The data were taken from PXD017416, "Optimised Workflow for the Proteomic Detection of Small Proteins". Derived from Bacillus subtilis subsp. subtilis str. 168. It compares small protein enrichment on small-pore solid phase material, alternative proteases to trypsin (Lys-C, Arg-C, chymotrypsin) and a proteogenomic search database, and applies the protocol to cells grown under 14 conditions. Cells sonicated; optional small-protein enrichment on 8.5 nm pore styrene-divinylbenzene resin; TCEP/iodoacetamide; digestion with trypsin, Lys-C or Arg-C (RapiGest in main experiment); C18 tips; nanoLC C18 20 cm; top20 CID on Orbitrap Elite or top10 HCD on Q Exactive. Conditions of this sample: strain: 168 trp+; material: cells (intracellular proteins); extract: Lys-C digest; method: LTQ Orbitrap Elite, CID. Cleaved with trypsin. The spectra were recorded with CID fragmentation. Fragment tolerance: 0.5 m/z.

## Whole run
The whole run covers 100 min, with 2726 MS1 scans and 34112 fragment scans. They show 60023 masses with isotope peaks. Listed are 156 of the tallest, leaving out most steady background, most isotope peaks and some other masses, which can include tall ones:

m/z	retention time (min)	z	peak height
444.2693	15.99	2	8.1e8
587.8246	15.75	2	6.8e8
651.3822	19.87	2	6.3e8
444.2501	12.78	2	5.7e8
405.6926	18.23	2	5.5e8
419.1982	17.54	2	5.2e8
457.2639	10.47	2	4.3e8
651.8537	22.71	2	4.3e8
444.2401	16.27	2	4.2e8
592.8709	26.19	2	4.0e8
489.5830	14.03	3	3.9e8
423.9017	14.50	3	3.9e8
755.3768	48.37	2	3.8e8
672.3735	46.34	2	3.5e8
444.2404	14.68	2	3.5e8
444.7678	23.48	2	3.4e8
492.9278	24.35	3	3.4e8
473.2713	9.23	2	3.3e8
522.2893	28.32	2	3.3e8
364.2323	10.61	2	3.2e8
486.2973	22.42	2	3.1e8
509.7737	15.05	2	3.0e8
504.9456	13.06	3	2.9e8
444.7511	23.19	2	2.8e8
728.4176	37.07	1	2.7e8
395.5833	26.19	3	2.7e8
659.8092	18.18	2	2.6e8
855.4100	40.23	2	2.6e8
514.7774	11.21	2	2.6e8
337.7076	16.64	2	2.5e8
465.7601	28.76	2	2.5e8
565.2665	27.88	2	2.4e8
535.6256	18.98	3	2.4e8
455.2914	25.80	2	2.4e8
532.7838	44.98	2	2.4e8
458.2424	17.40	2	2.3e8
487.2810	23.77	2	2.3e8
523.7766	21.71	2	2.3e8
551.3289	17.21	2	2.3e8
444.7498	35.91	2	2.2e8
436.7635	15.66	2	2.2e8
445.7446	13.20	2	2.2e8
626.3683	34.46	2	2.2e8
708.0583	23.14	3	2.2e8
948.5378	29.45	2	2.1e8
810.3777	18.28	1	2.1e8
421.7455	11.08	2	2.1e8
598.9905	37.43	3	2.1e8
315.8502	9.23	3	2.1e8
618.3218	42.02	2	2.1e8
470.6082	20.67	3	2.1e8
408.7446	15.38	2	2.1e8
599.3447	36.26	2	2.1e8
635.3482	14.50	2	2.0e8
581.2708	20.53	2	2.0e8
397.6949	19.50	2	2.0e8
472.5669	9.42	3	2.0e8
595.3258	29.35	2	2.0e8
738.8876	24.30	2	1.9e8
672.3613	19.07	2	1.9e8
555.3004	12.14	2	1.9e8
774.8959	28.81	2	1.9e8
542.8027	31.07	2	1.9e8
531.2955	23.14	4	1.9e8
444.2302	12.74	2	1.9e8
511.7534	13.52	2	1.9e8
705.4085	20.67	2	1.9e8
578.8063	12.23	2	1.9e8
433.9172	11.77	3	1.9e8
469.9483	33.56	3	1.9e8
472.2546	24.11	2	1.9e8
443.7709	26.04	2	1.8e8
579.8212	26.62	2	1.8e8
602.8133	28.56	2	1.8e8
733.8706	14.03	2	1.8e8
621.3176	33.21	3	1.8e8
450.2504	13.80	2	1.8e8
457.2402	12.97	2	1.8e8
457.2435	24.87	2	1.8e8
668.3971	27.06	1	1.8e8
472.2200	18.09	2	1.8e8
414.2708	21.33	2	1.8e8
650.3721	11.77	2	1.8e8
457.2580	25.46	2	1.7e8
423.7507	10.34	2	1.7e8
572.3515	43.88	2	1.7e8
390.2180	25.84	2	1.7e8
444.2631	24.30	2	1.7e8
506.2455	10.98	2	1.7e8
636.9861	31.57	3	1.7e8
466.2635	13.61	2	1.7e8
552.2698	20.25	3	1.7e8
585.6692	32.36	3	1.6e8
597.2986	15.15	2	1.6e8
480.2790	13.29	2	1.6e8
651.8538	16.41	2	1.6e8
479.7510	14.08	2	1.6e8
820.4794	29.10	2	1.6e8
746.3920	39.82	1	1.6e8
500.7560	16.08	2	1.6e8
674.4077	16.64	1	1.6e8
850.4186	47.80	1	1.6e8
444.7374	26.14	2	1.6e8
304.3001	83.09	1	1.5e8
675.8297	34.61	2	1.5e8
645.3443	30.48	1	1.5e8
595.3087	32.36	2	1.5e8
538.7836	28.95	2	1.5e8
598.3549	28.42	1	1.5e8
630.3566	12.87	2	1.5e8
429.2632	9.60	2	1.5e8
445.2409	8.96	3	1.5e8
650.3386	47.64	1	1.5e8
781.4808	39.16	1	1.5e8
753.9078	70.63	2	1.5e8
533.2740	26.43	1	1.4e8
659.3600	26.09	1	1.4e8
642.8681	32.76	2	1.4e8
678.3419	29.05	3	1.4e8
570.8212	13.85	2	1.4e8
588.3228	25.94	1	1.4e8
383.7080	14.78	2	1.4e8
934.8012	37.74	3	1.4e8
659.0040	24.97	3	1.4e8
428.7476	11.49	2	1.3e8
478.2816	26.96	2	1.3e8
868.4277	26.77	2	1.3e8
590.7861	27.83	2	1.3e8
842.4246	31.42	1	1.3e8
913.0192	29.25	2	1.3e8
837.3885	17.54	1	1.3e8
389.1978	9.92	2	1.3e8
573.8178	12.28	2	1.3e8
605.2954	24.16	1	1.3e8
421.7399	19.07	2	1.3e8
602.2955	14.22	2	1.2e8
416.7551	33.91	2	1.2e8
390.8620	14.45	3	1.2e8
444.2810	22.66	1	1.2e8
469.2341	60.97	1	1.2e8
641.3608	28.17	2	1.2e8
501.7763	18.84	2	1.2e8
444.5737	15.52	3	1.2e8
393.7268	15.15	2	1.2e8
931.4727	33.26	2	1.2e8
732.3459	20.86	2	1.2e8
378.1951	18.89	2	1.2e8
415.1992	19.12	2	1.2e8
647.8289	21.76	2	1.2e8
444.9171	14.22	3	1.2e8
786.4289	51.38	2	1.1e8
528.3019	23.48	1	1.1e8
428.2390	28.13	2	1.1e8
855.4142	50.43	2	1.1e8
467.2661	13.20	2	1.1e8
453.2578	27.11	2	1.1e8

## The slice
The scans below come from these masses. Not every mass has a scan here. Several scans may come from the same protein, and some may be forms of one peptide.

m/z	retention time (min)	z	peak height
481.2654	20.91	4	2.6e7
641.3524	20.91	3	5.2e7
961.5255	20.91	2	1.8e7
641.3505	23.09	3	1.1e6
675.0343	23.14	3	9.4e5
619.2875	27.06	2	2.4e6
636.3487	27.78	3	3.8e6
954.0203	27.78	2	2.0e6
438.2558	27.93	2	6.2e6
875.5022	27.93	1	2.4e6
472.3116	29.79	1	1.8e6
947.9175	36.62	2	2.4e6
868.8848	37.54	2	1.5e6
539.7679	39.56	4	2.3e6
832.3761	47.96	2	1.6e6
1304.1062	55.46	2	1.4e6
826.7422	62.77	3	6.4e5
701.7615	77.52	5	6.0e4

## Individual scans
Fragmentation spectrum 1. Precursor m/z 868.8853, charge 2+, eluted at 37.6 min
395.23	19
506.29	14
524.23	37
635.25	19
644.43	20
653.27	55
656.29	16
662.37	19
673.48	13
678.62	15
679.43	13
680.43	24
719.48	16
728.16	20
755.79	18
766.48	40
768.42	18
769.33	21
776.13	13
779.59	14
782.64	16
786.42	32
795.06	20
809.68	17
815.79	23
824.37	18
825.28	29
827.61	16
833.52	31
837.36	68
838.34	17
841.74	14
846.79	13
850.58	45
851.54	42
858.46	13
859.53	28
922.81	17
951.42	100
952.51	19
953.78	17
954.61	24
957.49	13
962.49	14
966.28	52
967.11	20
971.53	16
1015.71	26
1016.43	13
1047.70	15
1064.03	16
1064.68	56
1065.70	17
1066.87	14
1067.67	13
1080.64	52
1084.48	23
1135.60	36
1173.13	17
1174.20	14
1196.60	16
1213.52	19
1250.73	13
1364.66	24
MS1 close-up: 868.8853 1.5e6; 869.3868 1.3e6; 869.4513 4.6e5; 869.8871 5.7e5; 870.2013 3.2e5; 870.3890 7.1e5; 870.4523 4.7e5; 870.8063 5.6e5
Call: GADENDALNALEETM[Oxidation]K (99%)
Fragment annotation:
951.42,y8+
837.36,y7+
1064.68,y9+
653.27,y5+
766.48,y6+
524.23,y4+
1135.60,y10+
786.42,b8+
1364.66,y12+
1084.48,b11+
769.33,b8-NH3+
952.51,y8+ isotope
635.25,y5-H2O+
395.23,y3+
1213.52,b12+
768.42,b8-H2O+
838.34,y7+ isotope
1065.70,y9+ isotope
656.29,b7-NH3+
1196.60,b12-NH3+
971.53,b10+
1250.73,y11+

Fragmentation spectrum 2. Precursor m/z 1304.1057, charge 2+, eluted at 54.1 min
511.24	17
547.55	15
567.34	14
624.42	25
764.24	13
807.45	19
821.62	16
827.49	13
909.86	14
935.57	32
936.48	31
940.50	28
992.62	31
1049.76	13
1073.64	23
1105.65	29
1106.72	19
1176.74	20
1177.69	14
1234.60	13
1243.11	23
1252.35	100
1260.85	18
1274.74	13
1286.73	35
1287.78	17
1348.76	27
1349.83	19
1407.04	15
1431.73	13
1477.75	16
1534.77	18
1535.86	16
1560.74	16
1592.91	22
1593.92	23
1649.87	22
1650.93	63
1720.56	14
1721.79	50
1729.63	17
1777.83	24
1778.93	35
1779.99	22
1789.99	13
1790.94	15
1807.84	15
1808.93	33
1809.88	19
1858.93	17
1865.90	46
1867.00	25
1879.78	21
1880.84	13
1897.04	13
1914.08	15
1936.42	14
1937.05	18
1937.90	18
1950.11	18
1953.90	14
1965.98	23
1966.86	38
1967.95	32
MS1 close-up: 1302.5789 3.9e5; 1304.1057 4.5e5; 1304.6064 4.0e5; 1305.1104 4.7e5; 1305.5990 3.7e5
Call: GAEITISASGADENDALNALEETM[Carbamidomethyl]K (15%); or GAEITISASGADENDALNALEE[Carbamidomethyl]TMK (10%); or GAEITISASGADENDALNALE[Carbamidomethyl]ETMK (10%); or other (65%)
The site of the modification is ambiguous.
Fragment annotation (best match):
992.62,y8+
1105.65,y9+
940.50,b11-H2O+
1777.83,y16+
1073.64,b12+
1649.87,y14+
1176.74,y10+
807.45,y6+
1106.72,y9+ isotope
1534.77,y13+
1535.86,y13+ isotope
1914.08,b20+
1177.69,y10+ isotope
567.34,b6-H2O+
1897.04,b20-NH3+
1431.73,b15+
1274.74,y11-NH3+

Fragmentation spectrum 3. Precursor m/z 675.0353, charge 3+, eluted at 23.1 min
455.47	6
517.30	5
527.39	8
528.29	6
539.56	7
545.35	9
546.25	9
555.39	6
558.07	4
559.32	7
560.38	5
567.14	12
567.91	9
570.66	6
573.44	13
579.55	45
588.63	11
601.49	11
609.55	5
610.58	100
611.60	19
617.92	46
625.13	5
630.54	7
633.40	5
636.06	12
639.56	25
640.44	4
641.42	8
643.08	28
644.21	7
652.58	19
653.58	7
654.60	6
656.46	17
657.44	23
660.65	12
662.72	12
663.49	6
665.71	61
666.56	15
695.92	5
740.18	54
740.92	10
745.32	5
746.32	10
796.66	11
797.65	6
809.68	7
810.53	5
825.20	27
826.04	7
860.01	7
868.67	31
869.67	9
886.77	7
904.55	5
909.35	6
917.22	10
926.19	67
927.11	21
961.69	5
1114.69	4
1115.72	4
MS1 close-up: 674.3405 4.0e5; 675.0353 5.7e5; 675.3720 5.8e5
Call: TADSGIHARPATVLVQTASK (99%)
Fragment annotation:
926.19,y18++
740.18,y14++
617.92,y18+++
579.55,y17+++
868.67,y17++
825.20,y16++
639.56,b13++
636.06,y12++
796.66,y15++
746.32,y7+
917.22,y18-H2O++
545.35,b6+
641.42,y19+++
809.68,b16++
909.35,b9+
695.92,b14++
633.40,y6+
961.69,y19++
1114.69,y11+
558.07,y11++

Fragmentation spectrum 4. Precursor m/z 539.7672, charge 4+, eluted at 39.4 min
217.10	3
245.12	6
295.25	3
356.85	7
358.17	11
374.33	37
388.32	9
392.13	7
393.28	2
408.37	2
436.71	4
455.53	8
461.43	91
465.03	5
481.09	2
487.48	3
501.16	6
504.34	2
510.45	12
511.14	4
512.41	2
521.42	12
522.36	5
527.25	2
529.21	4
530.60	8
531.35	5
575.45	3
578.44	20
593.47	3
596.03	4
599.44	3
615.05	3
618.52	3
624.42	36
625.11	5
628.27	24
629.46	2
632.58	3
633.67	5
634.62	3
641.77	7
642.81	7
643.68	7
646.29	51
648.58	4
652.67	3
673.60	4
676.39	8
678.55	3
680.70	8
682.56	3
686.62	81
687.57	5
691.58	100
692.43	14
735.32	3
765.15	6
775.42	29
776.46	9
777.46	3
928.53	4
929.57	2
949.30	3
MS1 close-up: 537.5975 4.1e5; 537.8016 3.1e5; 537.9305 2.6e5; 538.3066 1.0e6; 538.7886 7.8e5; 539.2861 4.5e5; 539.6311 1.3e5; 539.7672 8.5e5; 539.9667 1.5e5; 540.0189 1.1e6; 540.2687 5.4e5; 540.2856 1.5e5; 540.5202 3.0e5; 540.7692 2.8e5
Call: VWRGEFPENITDHEWLK (99%)
Fragment annotation:
691.58,y11++
461.43,y11+++
686.62,y16+++
624.42,y15+++
775.42,b6+
628.27,b5+
578.44,y9++
521.42,y8++
510.45,y12+++
388.32,b6++
776.46,b6+ isotope
928.53,y7+
575.45,y4+
929.57,y7+ isotope
629.46,b5+ isotope

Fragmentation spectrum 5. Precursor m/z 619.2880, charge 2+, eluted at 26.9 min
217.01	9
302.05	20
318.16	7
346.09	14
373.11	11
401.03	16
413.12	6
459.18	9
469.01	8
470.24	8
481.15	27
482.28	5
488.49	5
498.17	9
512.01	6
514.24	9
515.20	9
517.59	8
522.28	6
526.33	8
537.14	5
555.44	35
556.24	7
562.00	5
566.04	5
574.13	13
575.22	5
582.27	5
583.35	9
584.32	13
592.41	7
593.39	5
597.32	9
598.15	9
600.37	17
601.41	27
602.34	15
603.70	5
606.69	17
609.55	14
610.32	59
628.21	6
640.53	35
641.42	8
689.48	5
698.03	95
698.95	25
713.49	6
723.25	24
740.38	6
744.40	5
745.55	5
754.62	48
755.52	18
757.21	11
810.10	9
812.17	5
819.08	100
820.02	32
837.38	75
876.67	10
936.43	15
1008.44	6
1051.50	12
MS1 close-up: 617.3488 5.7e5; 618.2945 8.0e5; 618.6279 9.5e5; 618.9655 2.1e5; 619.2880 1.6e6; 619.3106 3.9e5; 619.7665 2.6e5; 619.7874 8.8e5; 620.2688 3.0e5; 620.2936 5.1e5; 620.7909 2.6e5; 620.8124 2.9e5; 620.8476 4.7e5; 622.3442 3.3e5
Call: DADVNLEYNGK (99%)
Fragment annotation:
837.38,y7+
481.15,y4+
723.25,y6+
302.05,b3+
401.03,b4+
936.43,y8+
1051.50,y9+
757.21,b7+
373.11,a4+
515.20,b5+
498.17,b5-NH3+
526.33,y9++
318.16,y3+
740.38,b7-NH3+
628.21,b6+
482.28,y4+ isotope

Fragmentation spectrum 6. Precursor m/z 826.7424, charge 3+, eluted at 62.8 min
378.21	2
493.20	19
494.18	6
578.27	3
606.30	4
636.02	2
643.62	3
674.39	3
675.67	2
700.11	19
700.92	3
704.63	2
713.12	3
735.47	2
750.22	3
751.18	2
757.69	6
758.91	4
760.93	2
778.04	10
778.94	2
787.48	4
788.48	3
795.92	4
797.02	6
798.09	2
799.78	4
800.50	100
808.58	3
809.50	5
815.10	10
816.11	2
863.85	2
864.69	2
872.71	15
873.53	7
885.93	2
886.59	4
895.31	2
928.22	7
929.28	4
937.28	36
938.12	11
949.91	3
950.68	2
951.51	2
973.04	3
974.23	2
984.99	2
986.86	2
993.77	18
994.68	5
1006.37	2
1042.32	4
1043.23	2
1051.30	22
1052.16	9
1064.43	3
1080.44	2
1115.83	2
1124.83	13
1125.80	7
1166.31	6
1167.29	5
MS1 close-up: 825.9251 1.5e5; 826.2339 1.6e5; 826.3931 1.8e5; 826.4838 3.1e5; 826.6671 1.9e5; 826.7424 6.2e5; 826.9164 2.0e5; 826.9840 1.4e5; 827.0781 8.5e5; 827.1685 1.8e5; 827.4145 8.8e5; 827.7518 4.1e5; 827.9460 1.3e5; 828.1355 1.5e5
Call: [Delta:H(2)C(2)]-FGFDIEDDDIRNEVLEELRK (85%); or other (15%)
Fragment annotation:
937.28,y15++
1051.30,y17++
493.20,b4+
700.11,y11++
993.77,y16++
872.71,y14++
1124.83,y18++
815.10,y13++
778.04,b19+++
494.18,b4+ isotope
797.02,b13++
787.48,y6+
606.30,b5+
886.59,y7+
674.39,y5+
788.48,y6+ isotope
378.21,b3+
1080.44,b9+

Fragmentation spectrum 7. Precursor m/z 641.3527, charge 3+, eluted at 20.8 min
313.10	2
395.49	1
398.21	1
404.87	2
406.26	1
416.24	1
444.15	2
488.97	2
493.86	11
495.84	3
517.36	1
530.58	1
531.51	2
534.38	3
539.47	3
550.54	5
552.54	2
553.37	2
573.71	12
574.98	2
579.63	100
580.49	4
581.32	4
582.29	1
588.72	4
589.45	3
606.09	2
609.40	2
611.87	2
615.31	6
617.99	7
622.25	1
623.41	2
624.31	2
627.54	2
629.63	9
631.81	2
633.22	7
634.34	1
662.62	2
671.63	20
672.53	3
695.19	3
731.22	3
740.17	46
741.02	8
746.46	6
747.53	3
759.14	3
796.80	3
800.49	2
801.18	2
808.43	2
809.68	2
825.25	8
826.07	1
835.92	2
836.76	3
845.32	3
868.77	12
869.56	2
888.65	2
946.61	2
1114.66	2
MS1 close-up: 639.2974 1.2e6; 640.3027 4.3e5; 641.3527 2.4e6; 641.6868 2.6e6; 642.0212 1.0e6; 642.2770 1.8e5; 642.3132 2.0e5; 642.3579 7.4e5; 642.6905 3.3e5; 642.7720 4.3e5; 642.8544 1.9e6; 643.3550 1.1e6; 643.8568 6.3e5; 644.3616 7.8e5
Against scan 3, the neutral mass is about 101.05 Da lighter. Shared peaks include that scan's y7+, y11+, y14++, y16++, y17++ and y17+++. Moved by the same mass, divided by the ion's charge: that scan's b6+ to 444.15 (b5+ here), b16++ to 759.14 (b15++ here).
Call: ADSGIHARPATVLVQTASK (99%)
Fragment annotation:
579.63,y17+++
740.17,y14++
671.63,y13++
573.71,y17-H2O+++ or y17-NH3+++
868.77,y17++
493.86,y14+++
825.25,y16++
615.31,y6-H2O+
746.46,y7+
581.32,b6+
759.14,b15++
695.19,b14++
539.47,b11++
534.38,y5+
747.53,y7+ isotope
809.68,b16++
404.87,b8++
888.65,b18++
444.15,b5+
1114.66,y11+
582.29,b6+ isotope

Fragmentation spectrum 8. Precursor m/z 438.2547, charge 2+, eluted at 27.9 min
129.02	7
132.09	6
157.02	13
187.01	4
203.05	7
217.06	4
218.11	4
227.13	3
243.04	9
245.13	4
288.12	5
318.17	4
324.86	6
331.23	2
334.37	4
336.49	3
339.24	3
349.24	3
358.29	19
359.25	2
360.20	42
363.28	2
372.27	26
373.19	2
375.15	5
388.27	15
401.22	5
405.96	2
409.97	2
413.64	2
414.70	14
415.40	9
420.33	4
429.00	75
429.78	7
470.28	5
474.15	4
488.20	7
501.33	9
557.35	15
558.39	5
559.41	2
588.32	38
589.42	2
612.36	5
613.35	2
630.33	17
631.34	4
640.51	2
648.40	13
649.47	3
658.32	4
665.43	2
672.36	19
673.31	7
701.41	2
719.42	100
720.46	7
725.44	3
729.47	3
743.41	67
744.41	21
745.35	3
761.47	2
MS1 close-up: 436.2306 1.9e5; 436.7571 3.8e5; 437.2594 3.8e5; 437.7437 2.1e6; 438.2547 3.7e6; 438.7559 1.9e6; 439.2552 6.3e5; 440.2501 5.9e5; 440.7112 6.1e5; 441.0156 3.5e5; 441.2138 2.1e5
Call: GVMSLGIAK (99%)
Fragment annotation:
719.42,y7+
429.00,prec-H2O++
360.20,y7++
588.32,y6+
630.33,a7+
388.27,y4+
157.02,b2+
501.33,y5+
488.20,b5+
720.46,y7+ isotope
375.15,b4+
288.12,b3+
470.28,b5-H2O+
658.32,b7+
218.11,y2+
729.47,b8+
589.42,y6+ isotope
331.23,y3+

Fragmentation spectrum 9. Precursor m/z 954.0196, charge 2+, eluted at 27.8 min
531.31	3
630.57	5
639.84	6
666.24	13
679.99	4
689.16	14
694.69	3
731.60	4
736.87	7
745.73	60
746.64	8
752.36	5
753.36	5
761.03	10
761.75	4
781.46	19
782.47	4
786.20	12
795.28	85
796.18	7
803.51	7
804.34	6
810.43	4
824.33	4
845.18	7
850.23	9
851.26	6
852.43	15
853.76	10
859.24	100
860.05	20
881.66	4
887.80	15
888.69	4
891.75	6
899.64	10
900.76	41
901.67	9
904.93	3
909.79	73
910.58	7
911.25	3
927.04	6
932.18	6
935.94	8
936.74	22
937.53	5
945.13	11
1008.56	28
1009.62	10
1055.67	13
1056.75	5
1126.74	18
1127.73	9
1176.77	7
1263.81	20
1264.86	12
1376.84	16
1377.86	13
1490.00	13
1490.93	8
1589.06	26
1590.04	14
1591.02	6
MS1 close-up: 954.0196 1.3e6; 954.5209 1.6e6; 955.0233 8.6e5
Call: VTADSGIHARPATVLVQTA (99%)
Fragment annotation:
859.24,b17++
795.28,b16++
909.79,b18++
745.73,b15++
900.76,b18-H2O++
1008.56,b10+
1589.06,b16+
1263.81,y12+
781.46,b8+
1126.74,y11+
1376.84,y13+ or b14+
852.43,b9+
1590.04,b16+ isotope
689.16,y13++ or b14++
1490.00,b15+
1055.67,y10+
1264.86,y12+ isotope
945.13,prec-H2O++
761.03,y15++
899.64,y9+
1009.62,b10+ isotope
1127.73,y11+ isotope
1490.93,b15+ isotope
1176.77,b12+
630.57,y6+
1056.75,y10+ isotope
782.47,b8+ isotope
731.60,y7+
881.66,y9-H2O+

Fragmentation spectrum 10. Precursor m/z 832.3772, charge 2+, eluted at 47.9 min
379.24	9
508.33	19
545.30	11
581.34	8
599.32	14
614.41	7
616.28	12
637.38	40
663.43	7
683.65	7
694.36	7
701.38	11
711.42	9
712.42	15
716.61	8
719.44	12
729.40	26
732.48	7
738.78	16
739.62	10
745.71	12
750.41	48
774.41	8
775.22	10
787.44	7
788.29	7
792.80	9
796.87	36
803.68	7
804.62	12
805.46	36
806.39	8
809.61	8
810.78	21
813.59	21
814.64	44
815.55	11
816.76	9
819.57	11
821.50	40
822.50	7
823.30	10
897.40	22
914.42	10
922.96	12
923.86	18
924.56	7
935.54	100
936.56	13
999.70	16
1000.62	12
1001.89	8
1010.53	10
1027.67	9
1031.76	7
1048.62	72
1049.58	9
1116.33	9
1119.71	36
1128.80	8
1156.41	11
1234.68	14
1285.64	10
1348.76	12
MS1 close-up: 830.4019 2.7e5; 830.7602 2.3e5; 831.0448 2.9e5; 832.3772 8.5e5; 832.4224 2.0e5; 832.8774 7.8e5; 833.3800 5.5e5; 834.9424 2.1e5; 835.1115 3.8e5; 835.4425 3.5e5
Call: ADENDALNALEETMK (99%)
Fragment annotation:
935.54,y8+
1048.62,y9+
750.41,y6+
821.50,y7+
637.38,y5+
1119.71,y10+
796.87,y14++
729.40,b7+
897.40,b9-NH3+
508.33,y4+
712.42,b7-NH3+
599.32,b6-NH3+
1234.68,y11+
936.56,y8+ isotope
1348.76,y12+
616.28,b6+
545.30,b5+
701.38,a7+
914.42,b9+
1010.53,b10-NH3+
823.30,prec-H2O++
1285.64,b12+
1049.58,y9+ isotope
379.24,y3+
711.42,b7-H2O+
1027.67,b10+
822.50,y7+ isotope
732.48,y6-H2O+

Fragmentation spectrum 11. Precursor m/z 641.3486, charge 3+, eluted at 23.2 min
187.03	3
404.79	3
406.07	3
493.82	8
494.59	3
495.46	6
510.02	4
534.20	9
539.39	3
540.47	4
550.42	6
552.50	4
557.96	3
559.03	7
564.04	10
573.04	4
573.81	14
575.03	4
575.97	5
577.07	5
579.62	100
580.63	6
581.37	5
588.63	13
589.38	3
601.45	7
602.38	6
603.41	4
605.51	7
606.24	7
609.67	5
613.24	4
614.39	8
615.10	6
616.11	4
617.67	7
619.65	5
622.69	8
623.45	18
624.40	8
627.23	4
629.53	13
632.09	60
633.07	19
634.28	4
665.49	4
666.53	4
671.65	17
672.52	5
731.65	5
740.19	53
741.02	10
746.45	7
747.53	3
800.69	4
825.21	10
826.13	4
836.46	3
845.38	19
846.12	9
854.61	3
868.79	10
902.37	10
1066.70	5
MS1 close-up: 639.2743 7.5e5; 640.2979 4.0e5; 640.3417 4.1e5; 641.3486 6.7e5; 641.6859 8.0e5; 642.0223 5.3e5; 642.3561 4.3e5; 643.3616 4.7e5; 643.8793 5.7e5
The same precursor as scan 7, but 2 min later. Shared peaks include scan 7's b11++, y5+, y7+, y13++, y14++, y14+++, y16++ and y17++.
Call: ADSGIHARPATVLVQTASK (90%)
Fragment annotation:
579.62,y17+++ or b12-H2O++
740.19,y14++
845.38,y8+
671.65,y13++
588.63,b12++
825.21,y16++
868.79,y17++
534.20,y5+
493.82,y14+++
746.45,y7+
581.37,b6+
539.39,b11++
747.53,y7+ isotope
187.03,b2+
406.07,y4+

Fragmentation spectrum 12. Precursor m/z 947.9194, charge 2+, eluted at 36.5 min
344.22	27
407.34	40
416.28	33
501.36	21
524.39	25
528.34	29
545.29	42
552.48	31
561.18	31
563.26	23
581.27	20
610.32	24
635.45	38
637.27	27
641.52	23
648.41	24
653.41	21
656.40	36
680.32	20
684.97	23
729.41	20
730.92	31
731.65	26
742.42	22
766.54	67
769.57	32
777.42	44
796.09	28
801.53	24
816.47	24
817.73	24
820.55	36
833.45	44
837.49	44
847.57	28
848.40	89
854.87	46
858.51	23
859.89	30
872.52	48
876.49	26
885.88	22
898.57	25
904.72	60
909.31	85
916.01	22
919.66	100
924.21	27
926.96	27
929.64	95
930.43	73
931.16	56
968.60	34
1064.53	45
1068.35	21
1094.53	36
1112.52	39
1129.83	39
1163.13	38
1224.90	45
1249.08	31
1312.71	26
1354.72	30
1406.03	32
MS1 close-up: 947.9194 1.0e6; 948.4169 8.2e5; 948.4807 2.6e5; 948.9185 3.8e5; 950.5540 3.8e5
Relative to scan 1, this peptide measures about 158.07 Da heavier. Shared peaks include scan 1's y4+, y5+, y6+, y7+ and y9+.
Call: ASGADENDALNALEETM[Oxidation]K (65%); or other (35%)
Fragment annotation:
766.54,y6+
1064.53,y9+
837.49,y7+
1354.72,b14-NH3+
796.09,y14-H2O++
524.39,y4+
742.42,b8-H2O+
653.41,y5+

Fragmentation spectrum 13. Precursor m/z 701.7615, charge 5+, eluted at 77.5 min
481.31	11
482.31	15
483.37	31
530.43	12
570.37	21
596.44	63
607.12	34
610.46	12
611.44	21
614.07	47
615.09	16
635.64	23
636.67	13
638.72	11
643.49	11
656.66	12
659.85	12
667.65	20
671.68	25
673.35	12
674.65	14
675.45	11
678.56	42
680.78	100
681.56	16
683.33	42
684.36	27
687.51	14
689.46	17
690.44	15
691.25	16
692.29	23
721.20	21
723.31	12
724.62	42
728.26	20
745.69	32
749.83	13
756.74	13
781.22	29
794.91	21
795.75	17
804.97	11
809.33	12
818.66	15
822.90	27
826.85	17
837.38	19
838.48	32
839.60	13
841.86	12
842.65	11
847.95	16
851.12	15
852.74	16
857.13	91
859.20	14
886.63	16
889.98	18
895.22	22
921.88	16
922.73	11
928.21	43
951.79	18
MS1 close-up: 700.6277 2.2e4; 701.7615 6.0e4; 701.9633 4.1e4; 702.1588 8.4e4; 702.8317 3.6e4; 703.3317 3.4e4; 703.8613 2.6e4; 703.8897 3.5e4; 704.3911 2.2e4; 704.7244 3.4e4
Call: VTADSGIHARPATVLVQTASKYDADVNLEYNGK picked at isotope +1 (30%); or other (70%)
Fragment annotation:
857.13,b25+++
928.21,b27+++
745.69,b15++
837.38,y7+
859.20,b17++
723.31,y6+
481.31,y4+

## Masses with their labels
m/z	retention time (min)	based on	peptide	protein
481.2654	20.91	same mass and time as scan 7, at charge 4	ADSGIHARPATVLVQTASK	ptsH
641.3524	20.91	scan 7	ADSGIHARPATVLVQTASK	ptsH
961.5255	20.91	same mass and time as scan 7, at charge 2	ADSGIHARPATVLVQTASK	ptsH
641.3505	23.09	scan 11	ADSGIHARPATVLVQTASK	ptsH
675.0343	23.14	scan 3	TADSGIHARPATVLVQTASK	ptsH
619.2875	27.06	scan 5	DADVNLEYNGK	ptsH
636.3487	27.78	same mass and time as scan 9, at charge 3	VTADSGIHARPATVLVQTA	ptsH
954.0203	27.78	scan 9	VTADSGIHARPATVLVQTA	ptsH
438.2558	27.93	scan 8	GVMSLGIAK	ptsH
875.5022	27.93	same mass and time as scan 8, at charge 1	GVMSLGIAK	ptsH
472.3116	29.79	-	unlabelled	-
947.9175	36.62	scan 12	ASGADENDALNALEETM[Oxidation]K (uncertain)	ptsH, if the peptide is right
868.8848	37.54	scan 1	GADENDALNALEETM[Oxidation]K	ptsH
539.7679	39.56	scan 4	VWRGEFPENITDHEWLK	ycsE
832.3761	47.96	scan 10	ADENDALNALEETMK	ptsH
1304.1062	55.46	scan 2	GAEITISASGADENDALNALEETM[Carbamidomethyl]K (only a guess)	ptsH, if the peptide is right
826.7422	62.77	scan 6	[Delta:H(2)C(2)]-FGFDIEDDDIRNEVLEELRK	ycsE
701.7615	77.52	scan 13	VTADSGIHARPATVLVQTASKYDADVNLEYNGK picked at isotope +1 (only a guess)	ptsH, if the peptide is right

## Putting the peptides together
- Scans 1, 3, 5, 7, 8, 9, 10 and 11: 7 peptides of Phosphocarrier protein HPr (ptsH, P08877). These scans cover residues 8-28, 30-40, 49-57 and 67-82 of its 88 residues. Scans 2, 12 and 13 may belong here too.
- Scans 4 and 6: 2 peptides of 5-amino-6-(5-phospho-D-ribitylamino)uracil phosphatase YcsE (ycsE, P42962). These scans cover residues 118-154 of its 249 residues.